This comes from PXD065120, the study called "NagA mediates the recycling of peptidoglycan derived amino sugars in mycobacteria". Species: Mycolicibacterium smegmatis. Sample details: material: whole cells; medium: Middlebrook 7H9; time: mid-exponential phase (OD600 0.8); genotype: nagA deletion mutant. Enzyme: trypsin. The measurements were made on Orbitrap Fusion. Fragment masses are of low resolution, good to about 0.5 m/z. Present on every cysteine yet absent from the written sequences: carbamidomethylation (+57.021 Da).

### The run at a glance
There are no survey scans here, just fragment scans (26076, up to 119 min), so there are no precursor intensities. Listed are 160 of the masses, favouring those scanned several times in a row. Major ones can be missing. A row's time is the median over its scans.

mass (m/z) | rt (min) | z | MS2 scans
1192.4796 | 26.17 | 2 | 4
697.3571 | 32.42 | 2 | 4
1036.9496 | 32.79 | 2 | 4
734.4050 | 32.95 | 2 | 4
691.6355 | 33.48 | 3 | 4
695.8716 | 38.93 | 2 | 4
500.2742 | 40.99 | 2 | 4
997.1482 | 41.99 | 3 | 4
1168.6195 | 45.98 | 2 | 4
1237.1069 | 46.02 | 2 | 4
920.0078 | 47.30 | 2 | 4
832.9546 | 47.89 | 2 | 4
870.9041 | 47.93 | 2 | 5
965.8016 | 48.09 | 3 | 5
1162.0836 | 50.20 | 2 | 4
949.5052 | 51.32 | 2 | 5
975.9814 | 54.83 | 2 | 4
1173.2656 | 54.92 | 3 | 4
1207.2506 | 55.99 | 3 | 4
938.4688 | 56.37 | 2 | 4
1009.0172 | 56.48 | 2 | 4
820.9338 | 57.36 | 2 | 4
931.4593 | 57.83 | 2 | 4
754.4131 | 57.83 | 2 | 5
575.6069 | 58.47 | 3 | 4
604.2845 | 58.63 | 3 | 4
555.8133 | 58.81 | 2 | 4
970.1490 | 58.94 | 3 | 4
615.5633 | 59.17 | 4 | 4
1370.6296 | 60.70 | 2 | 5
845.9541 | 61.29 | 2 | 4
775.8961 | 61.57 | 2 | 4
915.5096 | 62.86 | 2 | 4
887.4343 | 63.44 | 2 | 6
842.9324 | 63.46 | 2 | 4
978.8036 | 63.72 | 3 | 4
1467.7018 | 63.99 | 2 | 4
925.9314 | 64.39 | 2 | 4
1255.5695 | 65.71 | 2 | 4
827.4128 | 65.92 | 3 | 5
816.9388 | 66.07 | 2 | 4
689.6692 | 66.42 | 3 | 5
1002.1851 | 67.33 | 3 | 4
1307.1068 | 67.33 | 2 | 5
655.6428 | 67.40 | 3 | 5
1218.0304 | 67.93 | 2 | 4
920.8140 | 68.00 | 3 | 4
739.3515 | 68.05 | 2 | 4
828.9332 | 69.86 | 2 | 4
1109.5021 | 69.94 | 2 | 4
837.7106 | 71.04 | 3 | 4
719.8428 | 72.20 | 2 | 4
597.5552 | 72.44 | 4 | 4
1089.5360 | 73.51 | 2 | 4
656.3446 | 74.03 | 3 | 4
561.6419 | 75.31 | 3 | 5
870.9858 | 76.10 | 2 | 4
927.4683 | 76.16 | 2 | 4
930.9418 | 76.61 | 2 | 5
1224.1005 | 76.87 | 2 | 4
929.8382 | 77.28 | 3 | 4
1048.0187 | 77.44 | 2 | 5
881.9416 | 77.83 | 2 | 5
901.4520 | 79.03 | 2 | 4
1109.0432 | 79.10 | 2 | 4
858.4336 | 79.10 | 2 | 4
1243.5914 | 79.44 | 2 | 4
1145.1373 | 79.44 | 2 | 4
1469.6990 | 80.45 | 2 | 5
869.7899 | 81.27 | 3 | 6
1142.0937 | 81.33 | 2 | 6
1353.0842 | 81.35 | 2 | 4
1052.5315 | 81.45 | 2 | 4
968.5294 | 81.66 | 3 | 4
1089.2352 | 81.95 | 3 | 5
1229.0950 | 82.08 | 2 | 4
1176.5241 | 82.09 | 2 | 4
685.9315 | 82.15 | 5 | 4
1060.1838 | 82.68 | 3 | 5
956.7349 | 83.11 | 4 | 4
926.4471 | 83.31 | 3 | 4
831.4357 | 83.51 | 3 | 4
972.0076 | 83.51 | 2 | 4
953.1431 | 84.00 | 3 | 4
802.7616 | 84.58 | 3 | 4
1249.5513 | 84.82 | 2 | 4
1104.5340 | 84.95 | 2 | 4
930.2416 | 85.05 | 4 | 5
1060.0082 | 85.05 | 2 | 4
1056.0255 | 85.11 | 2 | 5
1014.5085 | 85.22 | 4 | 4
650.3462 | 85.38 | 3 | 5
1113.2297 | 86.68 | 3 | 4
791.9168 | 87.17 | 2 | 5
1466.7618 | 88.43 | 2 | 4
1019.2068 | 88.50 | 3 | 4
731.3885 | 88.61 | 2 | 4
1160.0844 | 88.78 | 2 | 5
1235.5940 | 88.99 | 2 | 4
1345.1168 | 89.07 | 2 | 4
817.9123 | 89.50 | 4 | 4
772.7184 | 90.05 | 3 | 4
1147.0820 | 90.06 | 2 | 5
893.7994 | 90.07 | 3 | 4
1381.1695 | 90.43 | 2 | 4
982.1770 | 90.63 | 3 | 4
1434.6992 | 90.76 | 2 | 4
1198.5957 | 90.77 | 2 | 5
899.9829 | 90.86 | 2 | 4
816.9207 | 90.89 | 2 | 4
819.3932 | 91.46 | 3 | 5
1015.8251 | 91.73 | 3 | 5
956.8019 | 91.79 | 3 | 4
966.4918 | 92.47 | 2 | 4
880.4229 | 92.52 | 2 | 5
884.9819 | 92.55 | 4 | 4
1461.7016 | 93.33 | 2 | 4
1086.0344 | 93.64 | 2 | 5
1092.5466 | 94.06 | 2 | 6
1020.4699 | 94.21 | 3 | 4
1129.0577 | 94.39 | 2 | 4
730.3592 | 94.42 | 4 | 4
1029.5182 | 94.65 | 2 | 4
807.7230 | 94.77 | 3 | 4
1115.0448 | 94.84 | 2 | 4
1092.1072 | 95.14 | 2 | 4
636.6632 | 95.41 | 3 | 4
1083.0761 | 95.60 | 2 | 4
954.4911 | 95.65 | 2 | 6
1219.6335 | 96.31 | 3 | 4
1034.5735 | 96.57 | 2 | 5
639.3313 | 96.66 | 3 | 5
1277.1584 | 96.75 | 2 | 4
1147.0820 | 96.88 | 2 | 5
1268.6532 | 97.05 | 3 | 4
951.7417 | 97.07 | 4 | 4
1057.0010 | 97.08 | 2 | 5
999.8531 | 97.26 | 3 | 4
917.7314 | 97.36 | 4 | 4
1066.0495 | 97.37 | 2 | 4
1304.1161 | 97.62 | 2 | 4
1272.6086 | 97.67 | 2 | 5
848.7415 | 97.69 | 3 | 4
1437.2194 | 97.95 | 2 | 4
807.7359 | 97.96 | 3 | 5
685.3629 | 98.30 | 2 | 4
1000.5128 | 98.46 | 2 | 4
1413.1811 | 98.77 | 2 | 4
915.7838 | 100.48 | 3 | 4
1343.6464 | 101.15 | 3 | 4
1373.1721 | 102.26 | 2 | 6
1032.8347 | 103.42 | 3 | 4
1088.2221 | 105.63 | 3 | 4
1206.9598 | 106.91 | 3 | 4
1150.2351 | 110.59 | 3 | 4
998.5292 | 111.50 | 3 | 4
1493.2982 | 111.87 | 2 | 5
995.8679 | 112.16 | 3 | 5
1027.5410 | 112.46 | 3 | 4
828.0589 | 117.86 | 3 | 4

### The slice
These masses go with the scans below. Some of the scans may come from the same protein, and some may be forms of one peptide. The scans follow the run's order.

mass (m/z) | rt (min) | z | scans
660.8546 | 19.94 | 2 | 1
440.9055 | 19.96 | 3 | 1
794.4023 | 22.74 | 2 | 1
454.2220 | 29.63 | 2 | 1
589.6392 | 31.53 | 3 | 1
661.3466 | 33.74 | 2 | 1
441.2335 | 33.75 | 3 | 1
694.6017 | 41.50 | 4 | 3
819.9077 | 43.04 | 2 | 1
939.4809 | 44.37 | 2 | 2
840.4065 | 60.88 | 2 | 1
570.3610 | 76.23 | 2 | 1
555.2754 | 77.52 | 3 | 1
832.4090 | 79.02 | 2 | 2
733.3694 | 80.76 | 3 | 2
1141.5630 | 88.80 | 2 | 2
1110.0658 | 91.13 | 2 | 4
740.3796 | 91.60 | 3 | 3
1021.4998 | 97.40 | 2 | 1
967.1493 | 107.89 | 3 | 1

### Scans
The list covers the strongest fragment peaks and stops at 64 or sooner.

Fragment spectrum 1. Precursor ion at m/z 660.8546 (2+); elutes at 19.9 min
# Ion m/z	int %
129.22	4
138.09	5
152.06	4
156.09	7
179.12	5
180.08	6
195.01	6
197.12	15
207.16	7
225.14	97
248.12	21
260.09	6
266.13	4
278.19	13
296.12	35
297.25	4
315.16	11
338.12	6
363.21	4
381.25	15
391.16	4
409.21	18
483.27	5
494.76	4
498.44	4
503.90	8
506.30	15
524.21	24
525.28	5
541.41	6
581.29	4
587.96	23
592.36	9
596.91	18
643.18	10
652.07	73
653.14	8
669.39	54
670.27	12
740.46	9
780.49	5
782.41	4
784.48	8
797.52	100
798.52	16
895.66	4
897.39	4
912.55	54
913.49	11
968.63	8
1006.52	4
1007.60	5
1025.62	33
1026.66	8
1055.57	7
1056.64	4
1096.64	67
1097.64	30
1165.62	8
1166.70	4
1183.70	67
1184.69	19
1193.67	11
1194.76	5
Top candidate: HSAIDGAPTRPAK
Match confidence: very strong, 99%
Other possibilities: none found
Annotated peaks:
y3	315.16
y6	669.39
y7	740.46
y8	797.52
y9	912.55
y10	1025.62
y11	1096.64
y12	1183.70
y12++	592.36
b2	225.14
b3	296.12
b4	409.21
b5	524.21
b6	581.29
b10	1006.52
b12++	587.96
y8-NH3	780.49
y10-H2O	1007.60
y12-H2O	1165.62
b2-H2O	207.16
b3-H2O	278.19
b4-H2O	391.16
b5-H2O	506.30
a2	197.12
a4	381.25
prec-H2O++	652.07
b5 isotope	525.28
y6 isotope	670.27
y8 isotope	798.52
y9 isotope	913.49
y10 isotope	1026.66
y11 isotope	1097.64
y12 isotope	1184.69

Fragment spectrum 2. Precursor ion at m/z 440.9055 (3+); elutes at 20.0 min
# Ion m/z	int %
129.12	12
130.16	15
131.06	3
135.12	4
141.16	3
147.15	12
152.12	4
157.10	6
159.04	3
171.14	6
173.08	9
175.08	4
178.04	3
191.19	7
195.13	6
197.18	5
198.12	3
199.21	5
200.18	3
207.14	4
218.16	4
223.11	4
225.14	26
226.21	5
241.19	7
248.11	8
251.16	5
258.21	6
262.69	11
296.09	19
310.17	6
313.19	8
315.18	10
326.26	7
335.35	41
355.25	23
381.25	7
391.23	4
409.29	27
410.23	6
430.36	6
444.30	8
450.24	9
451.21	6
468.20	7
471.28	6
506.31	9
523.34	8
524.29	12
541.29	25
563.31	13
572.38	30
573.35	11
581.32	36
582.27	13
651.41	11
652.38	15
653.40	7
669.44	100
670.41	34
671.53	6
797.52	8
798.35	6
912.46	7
The same neutral mass as scan 1, at another charge and at about the same time. Recurring here: that scan's b3, b4, b5, b6, y3, y6, y8 and y9.
Top candidate: HSAIDGAPTRPAK
Match confidence: very strong, 99%
Other possibilities: none found
Annotated peaks:
y1	147.15
y2	218.16
y3	315.18
y4	471.28
y5	572.38
y6	669.44
y6++	335.35
y8	797.52
y9	912.46
b2	225.14
b3	296.09
b4	409.29
b5	524.29
b5++	262.69
b6	581.32
b7	652.38
y1-H2O	129.12
y1-NH3	130.16
y6-H2O	651.41
b2-H2O	207.14
b4-H2O	391.23
b5-H2O	506.31
b6-H2O	563.31
a2	197.18
a4	381.25
b4 isotope	410.23
y5 isotope	573.35
b6 isotope	582.27
b7 isotope	653.40
y6 isotope	670.41

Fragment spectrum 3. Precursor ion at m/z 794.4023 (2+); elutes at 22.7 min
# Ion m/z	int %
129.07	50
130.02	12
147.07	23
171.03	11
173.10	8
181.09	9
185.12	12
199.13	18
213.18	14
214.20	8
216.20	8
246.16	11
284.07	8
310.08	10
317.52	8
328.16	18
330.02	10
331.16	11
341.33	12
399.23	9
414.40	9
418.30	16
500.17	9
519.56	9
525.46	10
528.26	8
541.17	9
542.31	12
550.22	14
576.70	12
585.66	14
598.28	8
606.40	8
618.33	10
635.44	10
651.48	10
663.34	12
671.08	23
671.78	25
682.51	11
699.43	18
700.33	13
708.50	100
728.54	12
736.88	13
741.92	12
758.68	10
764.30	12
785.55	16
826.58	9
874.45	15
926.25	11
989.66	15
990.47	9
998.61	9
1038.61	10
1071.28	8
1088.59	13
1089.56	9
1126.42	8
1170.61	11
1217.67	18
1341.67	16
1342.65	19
Top candidate: ATPTEVDANRDTAVK
Match confidence: very strong, 99%
Other possibilities: none found
Annotated peaks:
y1	147.07
y2	246.16
y4	418.30
y8	874.45
y9	989.66
y10	1088.59
y11	1217.67
y13++	708.50
b2	173.10
b5	500.17
b11	1170.61
b13	1342.65
y1-H2O	129.07
b10-NH3	1038.61
y9 isotope	990.47
y10 isotope	1089.56

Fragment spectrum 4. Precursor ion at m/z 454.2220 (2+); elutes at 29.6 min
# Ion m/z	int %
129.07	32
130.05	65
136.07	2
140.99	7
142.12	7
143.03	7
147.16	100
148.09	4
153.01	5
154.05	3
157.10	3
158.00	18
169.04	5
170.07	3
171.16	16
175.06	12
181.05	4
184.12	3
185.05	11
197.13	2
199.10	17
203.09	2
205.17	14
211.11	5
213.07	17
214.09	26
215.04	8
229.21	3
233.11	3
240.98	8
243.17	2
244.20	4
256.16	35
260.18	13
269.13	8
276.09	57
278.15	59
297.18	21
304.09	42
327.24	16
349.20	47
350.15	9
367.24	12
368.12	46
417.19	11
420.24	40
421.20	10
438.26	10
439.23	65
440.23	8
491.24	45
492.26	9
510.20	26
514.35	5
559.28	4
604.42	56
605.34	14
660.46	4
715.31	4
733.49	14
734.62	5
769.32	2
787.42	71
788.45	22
Top candidate: ESSLTNEK
Match confidence: strong, 85%
Other possibilities: none found
Annotated peaks:
y1	147.16
y4	491.24
y5	604.42
b3	304.09
b4	417.19
y1-H2O	129.07
b2-H2O	199.10
a3 or y2	276.09
y4 isotope	492.26
y5 isotope	605.34

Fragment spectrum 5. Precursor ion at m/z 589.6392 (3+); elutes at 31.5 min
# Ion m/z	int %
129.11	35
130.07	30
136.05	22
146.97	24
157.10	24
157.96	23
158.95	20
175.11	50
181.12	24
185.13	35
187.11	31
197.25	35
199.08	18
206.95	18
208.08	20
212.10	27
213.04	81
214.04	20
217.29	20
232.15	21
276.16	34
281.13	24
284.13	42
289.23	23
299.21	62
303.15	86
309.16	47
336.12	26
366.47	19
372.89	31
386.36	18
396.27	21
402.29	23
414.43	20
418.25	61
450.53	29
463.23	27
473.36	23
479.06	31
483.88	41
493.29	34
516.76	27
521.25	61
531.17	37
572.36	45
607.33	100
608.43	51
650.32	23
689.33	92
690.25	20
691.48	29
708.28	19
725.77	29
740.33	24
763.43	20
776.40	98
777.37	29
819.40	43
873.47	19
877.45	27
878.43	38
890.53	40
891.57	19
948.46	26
Top candidate: KGLPPNPDATSTGLDGAR
Match confidence: very strong, 99%
Other possibilities: none found
Annotated peaks:
y1	175.11
y3	303.15
y4	418.25
y5	531.17
y7	689.33
y8	776.40
y9	877.45
y10	948.46
b3	299.21
b4	396.27
b5	493.29
b6	607.33
b8	819.40
b9	890.53
y1-H2O	157.10
b3-H2O	281.13
b9-NH3	873.47
b6 isotope	608.43
y7 isotope	690.25
y8 isotope	777.37
b9 isotope	891.57

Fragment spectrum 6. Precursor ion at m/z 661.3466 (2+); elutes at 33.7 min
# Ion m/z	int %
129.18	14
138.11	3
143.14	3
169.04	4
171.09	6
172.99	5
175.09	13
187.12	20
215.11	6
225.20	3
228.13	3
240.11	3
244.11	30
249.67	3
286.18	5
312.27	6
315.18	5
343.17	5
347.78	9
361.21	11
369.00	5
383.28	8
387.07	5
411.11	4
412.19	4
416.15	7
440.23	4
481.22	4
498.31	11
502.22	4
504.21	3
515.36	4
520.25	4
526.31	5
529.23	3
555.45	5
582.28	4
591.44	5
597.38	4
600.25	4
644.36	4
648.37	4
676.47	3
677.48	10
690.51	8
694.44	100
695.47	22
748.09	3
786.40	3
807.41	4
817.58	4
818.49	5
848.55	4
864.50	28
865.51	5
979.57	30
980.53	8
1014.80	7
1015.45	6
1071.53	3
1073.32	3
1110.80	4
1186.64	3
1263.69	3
Top candidate: GADVDGIPVHSVR
Match confidence: very strong, 99%
Other possibilities: none found
Annotated peaks:
y1	175.09
y3	361.21
y4	498.31
y5	597.38
y6	694.44
y6++	347.78
y8	864.50
y9	979.57
b2	129.18
b3	244.11
b6	515.36
y6-H2O	676.47
y6-NH3	677.48
b5-H2O	440.23
a4	315.18
y6 isotope	695.47
y8 isotope	865.51
y9 isotope	980.53

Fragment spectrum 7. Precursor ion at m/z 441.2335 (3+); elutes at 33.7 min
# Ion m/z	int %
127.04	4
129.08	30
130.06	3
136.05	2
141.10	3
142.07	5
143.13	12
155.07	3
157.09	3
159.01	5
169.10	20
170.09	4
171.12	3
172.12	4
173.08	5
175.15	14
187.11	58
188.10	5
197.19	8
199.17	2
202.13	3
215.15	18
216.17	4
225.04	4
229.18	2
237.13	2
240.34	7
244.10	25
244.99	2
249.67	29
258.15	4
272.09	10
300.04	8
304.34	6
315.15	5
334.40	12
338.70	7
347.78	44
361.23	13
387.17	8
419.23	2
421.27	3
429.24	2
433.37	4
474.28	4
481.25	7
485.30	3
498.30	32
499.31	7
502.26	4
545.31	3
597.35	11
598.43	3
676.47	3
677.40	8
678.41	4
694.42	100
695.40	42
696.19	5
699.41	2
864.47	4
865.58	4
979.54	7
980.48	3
Same neutral mass as scan 6, at another charge and at about the same time. The peaks in common include that scan's y1, y3, y4, y5, y6, y6++, y8 and y9.
Top candidate: GADVDGIPVHSVR
Match confidence: very strong, 99%
Other possibilities: none found
Annotated peaks:
y1	175.15
y3	361.23
y4	498.30
y5	597.35
y6	694.42
y6++	347.78
y8	864.47
y9	979.54
b2	129.08
b3	244.10
b6++	258.15
y1-H2O	157.09
y6-NH3	677.40
y4 isotope	499.31
y5 isotope	598.43
y6-NH3 isotope	678.41
y6 isotope	695.40
y9 isotope	980.48

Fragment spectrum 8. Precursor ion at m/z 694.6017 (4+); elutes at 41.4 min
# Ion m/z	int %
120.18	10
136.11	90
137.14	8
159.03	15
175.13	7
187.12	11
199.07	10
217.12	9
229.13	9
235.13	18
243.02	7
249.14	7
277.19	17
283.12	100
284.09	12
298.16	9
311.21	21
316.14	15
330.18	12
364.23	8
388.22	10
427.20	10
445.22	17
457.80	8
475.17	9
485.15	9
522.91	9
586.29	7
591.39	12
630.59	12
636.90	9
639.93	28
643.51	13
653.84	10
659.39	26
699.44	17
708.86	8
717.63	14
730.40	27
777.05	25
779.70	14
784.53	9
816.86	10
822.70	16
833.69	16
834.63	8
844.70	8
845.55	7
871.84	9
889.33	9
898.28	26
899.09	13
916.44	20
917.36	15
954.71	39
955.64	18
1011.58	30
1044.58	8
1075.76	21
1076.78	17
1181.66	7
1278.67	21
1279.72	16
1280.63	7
Top candidate: YFESVEIIELHHPHKADAPSGTAAR
Match confidence: very strong, 99%
Other possibilities: none found
Annotated peaks:
y1	175.13
y5	475.17
y7	659.39
y7++	330.18
y8	730.40
y10	916.44
y11	1044.58
y11++	522.91
y12	1181.66
y12++	591.39
y13	1278.67
y13++	639.93
y13+++	427.20
y15++	777.05
y16++	833.69
y17++	898.28
y18++	954.71
y18+++	636.90
y20++	1075.76
y20+++	717.63
y22+++	779.70
y23+++	822.70
b2	311.21
y2-NH3	229.13
y14-H2O++	699.44
a2	283.12
imm. F	120.18
imm. Y	136.11
y13 isotope	1279.72

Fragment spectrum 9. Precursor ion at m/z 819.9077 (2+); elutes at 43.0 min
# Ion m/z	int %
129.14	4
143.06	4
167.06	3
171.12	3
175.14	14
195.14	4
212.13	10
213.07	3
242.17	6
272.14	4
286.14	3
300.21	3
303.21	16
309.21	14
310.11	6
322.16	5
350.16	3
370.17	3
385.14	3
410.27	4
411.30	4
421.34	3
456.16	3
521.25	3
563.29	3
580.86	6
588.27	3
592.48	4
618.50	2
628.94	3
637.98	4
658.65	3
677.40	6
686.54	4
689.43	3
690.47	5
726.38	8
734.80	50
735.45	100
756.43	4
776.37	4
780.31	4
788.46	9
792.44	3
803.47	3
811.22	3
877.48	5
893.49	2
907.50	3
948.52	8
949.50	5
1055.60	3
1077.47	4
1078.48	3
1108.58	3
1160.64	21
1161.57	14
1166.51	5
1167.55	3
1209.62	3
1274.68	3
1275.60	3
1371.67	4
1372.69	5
Compared with scan 5, the neutral mass is about 128.09 Da lighter. Recurring here: scan 5's y1, y3, y7, y8, y9 and y10. Shifted by that mass: scan 5's b3 to 171.12 (b2 here).
Top candidate: GLPPNPDATSTGLDGAR
Match confidence: very strong, 99%
Other possibilities: none found
Annotated peaks:
y1	175.14
y3	303.21
y6	588.27
y7	689.43
y8	776.37
y9	877.48
y10	948.52
y12	1160.64
y12++	580.86
y13	1274.68
y13++	637.98
y14	1371.67
y14++	686.54
y15++	734.80
b2	171.12
b12	1108.58
y3-NH3	286.14
a2	143.06
y10 isotope	949.50
y12 isotope	1161.57
y13 isotope	1275.60

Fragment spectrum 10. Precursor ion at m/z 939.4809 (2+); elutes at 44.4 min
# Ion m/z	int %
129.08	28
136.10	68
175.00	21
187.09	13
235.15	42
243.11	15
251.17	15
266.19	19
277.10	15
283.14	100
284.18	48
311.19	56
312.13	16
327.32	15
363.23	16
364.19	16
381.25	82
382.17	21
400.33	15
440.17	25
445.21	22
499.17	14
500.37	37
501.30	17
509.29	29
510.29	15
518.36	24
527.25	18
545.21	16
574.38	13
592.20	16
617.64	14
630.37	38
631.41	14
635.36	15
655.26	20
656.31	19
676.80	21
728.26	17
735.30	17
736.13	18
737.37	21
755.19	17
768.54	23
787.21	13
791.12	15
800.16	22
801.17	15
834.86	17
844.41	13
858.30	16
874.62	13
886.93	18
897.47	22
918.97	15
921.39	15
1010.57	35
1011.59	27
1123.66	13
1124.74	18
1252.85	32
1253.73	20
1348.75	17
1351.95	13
Top candidate: YFESVEIIELHHPHK
Match confidence: very strong, 99%
Other possibilities: none found
Annotated peaks:
y3	381.25
y4	518.36
y5	655.26
y6	768.54
y7	897.47
y8	1010.57
y9	1123.66
y10	1252.85
b2	311.19
b3	440.17
b4	527.25
y1-H2O	129.08
y2-H2O	266.19
y3-H2O	363.23
y3-NH3	364.19
y4-H2O	500.37
b4-H2O	509.29
b6-H2O	737.37
a2	283.14
a4	499.17
y3 isotope	382.17
y8 isotope	1011.59
y10 isotope	1253.73

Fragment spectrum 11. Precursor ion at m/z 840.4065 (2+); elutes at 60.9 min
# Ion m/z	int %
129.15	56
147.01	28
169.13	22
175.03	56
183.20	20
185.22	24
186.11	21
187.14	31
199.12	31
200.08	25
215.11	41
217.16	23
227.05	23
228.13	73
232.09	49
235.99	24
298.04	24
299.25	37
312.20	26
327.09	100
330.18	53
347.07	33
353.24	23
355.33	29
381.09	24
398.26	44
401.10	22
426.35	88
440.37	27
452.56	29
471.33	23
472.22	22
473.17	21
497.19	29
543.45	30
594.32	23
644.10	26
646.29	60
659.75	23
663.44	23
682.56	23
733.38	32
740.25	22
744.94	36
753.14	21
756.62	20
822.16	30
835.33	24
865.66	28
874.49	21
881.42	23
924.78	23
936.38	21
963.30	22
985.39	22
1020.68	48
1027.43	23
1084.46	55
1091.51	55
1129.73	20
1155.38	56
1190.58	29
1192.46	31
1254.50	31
Top candidate: AGVVVVAGM(ox)FSPSDDGR
Match confidence: very strong, 99%
Other possibilities: none found
Annotated peaks:
y1	175.03
y2	232.09
y3	347.07
y6	646.29
y7	733.38
y9	1027.43
y10	1084.46
y11	1155.38
y12	1254.50
b2	129.15
b3	228.13
b4	327.09
b5	426.35
a5	398.26
a6	497.19

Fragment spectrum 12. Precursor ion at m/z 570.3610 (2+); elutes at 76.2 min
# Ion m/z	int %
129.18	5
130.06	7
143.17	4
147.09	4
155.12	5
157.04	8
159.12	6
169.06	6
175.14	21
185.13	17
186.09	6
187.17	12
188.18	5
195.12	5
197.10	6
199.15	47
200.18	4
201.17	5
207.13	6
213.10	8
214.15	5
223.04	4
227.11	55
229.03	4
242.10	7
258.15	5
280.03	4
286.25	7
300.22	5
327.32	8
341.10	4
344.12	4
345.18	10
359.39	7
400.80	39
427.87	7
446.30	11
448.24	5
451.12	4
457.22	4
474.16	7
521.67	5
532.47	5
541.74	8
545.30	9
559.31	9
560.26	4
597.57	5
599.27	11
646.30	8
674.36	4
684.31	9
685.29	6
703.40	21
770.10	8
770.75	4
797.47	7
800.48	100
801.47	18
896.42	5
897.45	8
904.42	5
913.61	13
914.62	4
Top candidate: LLLPGSISIAR
Match confidence: very strong, 99%
Other possibilities: none found
Annotated peaks:
y1	175.14
y3	359.39
y4	446.30
y5	559.31
y7	703.40
y8	800.48
y8++	400.80
y9	913.61
b2	227.11
y1-H2O	157.04
a2	199.15
y5 isotope	560.26
y8 isotope	801.47
y9 isotope	914.62

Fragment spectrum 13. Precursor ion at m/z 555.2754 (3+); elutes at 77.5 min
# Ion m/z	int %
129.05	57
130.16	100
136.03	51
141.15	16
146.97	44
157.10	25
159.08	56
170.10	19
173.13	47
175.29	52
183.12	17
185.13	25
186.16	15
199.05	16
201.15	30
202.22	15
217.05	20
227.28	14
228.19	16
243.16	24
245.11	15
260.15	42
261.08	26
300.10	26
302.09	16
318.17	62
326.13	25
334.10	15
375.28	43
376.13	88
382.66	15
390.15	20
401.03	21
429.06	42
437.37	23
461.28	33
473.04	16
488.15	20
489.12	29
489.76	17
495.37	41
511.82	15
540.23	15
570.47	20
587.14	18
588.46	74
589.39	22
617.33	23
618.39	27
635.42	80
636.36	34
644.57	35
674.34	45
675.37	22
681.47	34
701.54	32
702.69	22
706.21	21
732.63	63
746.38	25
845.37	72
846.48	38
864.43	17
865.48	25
Top candidate: STHFDWALAPYDIK
Match confidence: very strong, 99%
Other possibilities: none found
Annotated peaks:
y1	146.97
y2	260.15
y3	375.28
y5	635.42
y6	706.21
b3	326.13
b5	588.46
b7	845.37
y1-H2O	129.05
y2-NH3	243.16
y5-H2O	617.33
y5-NH3	618.39
a6	746.38
imm. Y	136.03
imm. W	159.08
b5 isotope	589.39
y5 isotope	636.36
b7 isotope	846.48

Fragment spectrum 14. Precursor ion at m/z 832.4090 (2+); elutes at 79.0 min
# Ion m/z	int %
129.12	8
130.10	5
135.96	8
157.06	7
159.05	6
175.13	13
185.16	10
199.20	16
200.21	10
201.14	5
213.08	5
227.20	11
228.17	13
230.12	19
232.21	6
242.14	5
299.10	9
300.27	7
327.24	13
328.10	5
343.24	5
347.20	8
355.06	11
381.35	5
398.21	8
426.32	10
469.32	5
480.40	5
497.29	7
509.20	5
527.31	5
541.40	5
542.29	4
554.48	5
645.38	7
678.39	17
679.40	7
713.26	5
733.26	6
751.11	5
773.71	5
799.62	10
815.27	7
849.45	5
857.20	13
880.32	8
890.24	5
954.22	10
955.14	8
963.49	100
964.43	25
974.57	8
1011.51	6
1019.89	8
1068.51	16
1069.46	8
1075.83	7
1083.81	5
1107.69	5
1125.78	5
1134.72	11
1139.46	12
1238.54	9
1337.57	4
Compared with scan 11, this peptide measures about 16.00 Da lighter. The peaks in common include scan 11's b2, b3, b4, b5, y1, y2, y3 and y7. Shifted by that mass: that scan's y9 to 1011.51, y10 to 1068.51, y11 to 1139.46, y12 to 1238.54.
Top candidate: AGVVVVAGMFSPSDDGR
Match confidence: very strong, 99%
Other possibilities: none found
Annotated peaks:
y1	175.13
y2	232.21
y3	347.20
y7	733.26
y8	880.32
y9	1011.51
y10	1068.51
y11	1139.46
y12	1238.54
y13	1337.57
b2	129.12
b3	228.17
b4	327.24
b5	426.32
y1-H2O	157.06
a5	398.21
y10 isotope	1069.46

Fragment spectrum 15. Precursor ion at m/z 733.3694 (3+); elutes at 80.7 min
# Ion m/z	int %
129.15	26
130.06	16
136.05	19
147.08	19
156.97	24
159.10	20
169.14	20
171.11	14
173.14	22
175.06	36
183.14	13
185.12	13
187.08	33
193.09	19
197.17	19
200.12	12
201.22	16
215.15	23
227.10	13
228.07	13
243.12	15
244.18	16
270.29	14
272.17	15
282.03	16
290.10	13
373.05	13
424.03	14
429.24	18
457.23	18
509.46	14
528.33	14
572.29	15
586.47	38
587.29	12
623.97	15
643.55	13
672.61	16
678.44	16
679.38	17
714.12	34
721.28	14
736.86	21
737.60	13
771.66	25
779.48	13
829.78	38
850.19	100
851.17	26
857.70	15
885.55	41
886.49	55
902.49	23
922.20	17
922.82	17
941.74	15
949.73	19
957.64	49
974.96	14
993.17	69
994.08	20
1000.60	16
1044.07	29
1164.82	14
Top candidate: ADLEAPEDADLGTEVLDLRR
Match confidence: very strong, 99%
Other possibilities: none found
Annotated peaks:
y1	175.06
y5	672.61
y6	771.66
y10++	586.47
y12++	679.38
y13++	736.86
y15++	850.19
y16++	885.55
b2	187.08
b4	429.24
b14++	714.12
b2-H2O	169.14
a2	159.10
a3	272.17

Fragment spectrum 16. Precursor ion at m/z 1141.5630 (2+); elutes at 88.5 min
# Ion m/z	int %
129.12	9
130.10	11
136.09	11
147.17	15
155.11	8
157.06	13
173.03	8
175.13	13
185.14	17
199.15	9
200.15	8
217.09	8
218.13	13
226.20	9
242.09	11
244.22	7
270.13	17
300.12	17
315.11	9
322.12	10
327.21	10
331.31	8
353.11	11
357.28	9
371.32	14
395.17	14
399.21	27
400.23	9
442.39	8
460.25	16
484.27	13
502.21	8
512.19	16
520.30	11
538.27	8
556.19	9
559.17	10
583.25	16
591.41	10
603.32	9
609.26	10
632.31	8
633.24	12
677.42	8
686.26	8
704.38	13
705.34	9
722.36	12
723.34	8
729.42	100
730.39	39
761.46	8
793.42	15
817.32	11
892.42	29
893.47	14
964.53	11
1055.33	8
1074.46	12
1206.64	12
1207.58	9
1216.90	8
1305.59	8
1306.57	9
Top candidate: ALDTTGYIAAVDQAYPGDEIAK
Match confidence: very strong, 99%
Other possibilities: none found
Annotated peaks:
y1	147.17
y2	218.13
y3	331.31
y4	460.25
y6	632.31
y7	729.42
y8	892.42
y11	1206.64
y12	1305.59
b2	185.14
b3	300.12
b5	502.21
b6	559.17
b7	722.36
y1-H2O	129.12
y1-NH3	130.10
b5-H2O	484.27
b7-H2O	704.38
a2	157.06
imm. Y	136.09
y7 isotope	730.39
y8 isotope	893.47
y11 isotope	1207.58

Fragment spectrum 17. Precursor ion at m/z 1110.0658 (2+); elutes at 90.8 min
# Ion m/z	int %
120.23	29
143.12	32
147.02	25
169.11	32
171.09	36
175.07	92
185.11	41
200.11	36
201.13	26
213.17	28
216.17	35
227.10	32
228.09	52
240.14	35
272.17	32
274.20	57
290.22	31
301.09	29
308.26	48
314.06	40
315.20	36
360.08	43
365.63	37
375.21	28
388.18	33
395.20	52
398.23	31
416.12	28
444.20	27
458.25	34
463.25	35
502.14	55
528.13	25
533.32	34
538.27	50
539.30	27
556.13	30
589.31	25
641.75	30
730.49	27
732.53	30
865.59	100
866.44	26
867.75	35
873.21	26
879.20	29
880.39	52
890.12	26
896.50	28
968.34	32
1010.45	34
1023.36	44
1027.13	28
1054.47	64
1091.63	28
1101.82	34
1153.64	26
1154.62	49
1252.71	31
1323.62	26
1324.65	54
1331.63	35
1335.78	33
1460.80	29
Top candidate: FVIDNGIHAVVGTTGFTWER
Match confidence: very strong, 99%
Other possibilities: none found
Annotated peaks:
y1	175.07
y9	1054.47
y10	1153.64
y11	1252.71
y13	1460.80
y16++	873.21
b3	360.08
b5	589.31
b17++	865.59
b8-NH3 or y7-NH3	879.20
b8 or y7	896.50
y12 or b13	1323.62

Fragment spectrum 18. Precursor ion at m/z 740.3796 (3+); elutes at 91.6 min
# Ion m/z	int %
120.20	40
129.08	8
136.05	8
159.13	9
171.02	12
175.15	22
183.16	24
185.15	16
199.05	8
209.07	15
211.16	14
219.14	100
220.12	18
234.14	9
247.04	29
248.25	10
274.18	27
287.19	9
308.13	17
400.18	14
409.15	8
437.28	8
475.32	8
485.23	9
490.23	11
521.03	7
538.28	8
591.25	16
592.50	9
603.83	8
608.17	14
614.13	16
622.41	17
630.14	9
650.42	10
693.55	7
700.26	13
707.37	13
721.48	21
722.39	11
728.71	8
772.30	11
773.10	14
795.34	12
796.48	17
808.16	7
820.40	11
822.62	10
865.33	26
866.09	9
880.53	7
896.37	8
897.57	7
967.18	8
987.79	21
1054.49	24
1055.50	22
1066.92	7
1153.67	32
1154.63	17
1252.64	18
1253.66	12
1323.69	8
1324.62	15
The same neutral mass as scan 17, in a different charge state. The peaks in common include that scan's b17++, y1, y9, y10 and y11.
Top candidate: FVIDNGIHAVVGTTGFTWER
Match confidence: very strong, 99%
Other possibilities: none found
Annotated peaks:
y1	175.15
y3	490.23
y4	591.25
y6	795.34
y9	1054.49
y10	1153.67
y11	1252.64
b4	475.32
b17++	865.33
a2	219.14
y7 or b8	896.37
y12 or b13	1323.69
imm. F	120.20
imm. W	159.13
y10 isotope	1154.63
y11 isotope	1253.66

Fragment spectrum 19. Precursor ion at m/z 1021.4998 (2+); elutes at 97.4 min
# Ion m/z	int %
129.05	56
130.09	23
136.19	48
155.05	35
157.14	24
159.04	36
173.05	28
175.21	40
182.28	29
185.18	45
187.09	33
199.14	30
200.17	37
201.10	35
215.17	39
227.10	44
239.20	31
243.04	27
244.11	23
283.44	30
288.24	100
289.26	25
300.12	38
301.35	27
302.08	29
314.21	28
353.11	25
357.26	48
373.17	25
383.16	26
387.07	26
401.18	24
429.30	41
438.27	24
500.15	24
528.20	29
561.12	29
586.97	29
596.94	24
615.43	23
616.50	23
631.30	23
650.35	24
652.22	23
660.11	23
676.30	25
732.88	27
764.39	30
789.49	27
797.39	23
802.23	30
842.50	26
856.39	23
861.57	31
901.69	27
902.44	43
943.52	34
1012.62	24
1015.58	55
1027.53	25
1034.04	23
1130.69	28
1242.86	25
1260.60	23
Relative to scan 15, the neutral mass is about 156.10 Da lighter. Shared peaks include that scan's b2, b4 and y1. Moved by the same mass: scan 15's y6 to 615.43 (y5 here).
Top candidate: ADLEAPEDADLGTEVLDLR
Match confidence: very strong, 99%
Other possibilities: none found
Annotated peaks:
y1	175.21
y2	288.24
y5	615.43
y8	902.44
y9	1015.58
y10	1130.69
b2	187.09
b3	300.12
b4	429.30
b5	500.15
b10	1027.53
y1-H2O	157.14
a2	159.04
a4	401.18
prec-H2O++	1012.62

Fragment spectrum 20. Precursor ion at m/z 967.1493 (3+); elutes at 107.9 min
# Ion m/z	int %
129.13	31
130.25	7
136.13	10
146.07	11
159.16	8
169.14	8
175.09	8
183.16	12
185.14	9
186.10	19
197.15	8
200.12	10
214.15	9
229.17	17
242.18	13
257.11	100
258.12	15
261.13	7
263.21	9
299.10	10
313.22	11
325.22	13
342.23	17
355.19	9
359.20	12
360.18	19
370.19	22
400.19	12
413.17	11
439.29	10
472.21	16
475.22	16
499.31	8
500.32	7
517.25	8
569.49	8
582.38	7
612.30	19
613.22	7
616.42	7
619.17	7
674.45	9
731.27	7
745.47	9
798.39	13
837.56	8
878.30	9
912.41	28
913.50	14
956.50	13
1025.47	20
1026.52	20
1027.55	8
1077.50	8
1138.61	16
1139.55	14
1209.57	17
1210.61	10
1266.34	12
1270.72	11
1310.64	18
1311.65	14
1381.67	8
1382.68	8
Top candidate: AGQIFDDTSAQLVATATALLNWHDNAR
Match confidence: very strong, 99%
Other possibilities: none found
Annotated peaks:
y1	175.09
y3	360.18
y4	475.22
y5	612.30
y6	798.39
y7	912.41
y8	1025.47
y9	1138.61
y10	1209.57
y11	1310.64
y12	1381.67
y20++	1077.50
b2	129.13
b3	257.11
b4	370.19
b5	517.25
b24++	1270.72
b5-H2O	499.31
y3-H2O or a4	342.23
imm. W	159.16
y5 isotope	613.22
y7 isotope	913.50
y9 isotope	1139.55
y10 isotope	1210.61
y11 isotope	1311.65
y12 isotope	1382.68

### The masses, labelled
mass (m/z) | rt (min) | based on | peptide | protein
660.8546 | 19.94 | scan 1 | HSAIDGAPTRPAK | NAD(+) diphosphatase (A0QTS4)
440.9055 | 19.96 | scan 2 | HSAIDGAPTRPAK | NAD(+) diphosphatase (A0QTS4)
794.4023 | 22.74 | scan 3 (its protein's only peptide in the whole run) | ATPTEVDANRDTAVK | Histidinol dehydrogenase (I7FI31) (rests on one peptide)
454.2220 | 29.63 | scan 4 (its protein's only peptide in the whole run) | ESSLTNEK | Extracellular solute-binding protein, family protein 1 (A0QWY8) (rests on one peptide)
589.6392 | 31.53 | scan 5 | KGLPPNPDATSTGLDGAR | dapB
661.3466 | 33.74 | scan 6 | GADVDGIPVHSVR | dapB
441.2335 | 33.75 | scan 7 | GADVDGIPVHSVR | dapB
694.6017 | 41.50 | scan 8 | YFESVEIIELHHPHKADAPSGTAAR | dapB
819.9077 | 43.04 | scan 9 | GLPPNPDATSTGLDGAR | dapB
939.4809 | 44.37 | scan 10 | YFESVEIIELHHPHK | dapB
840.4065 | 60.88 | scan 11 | AGVVVVAGM(ox)FSPSDDGR | Hydrolase, carbon-nitrogen family protein (A0QQY9)
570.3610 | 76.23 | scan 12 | LLLPGSISIAR | NAD(+) diphosphatase (A0QTS4)
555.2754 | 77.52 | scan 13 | STHFDWALAPYDIK | argH
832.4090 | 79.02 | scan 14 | AGVVVVAGMFSPSDDGR | Hydrolase, carbon-nitrogen family protein (A0QQY9)
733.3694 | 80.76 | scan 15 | ADLEAPEDADLGTEVLDLRR | NAD(+) diphosphatase (A0QTS4)
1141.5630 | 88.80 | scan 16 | ALDTTGYIAAVDQAYPGDEIAK | Hydrolase, carbon-nitrogen family protein (A0QQY9)
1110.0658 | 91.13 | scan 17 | FVIDNGIHAVVGTTGFTWER | dapB
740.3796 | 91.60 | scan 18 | FVIDNGIHAVVGTTGFTWER | dapB
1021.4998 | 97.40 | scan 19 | ADLEAPEDADLGTEVLDLR | NAD(+) diphosphatase (A0QTS4)
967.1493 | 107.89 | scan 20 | AGQIFDDTSAQLVATATALLNWHDNAR | NAD(+) diphosphatase (A0QTS4)

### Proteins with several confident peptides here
- Scans 1, 2, 12, 15, 19 and 20: 5 peptides of NAD(+) diphosphatase (MSMEG_1946, A0QTS4). These scans cover residues 91-150 and 291-301 of its 311 residues.
- Scans 5, 6, 7, 8, 9, 10, 17 and 18: 6 peptides of 4-hydroxy-tetrahydrodipicolinate reductase (dapB, A0QVR3). These scans cover residues 64-83, 122-146 and 156-186 of its 245 residues.
- Scans 11, 14 and 16: 2 peptides of Hydrolase, carbon-nitrogen family protein (MSMEG_0924, A0QQY9). These scans cover residues 73-89 and 187-208 of its 266 residues.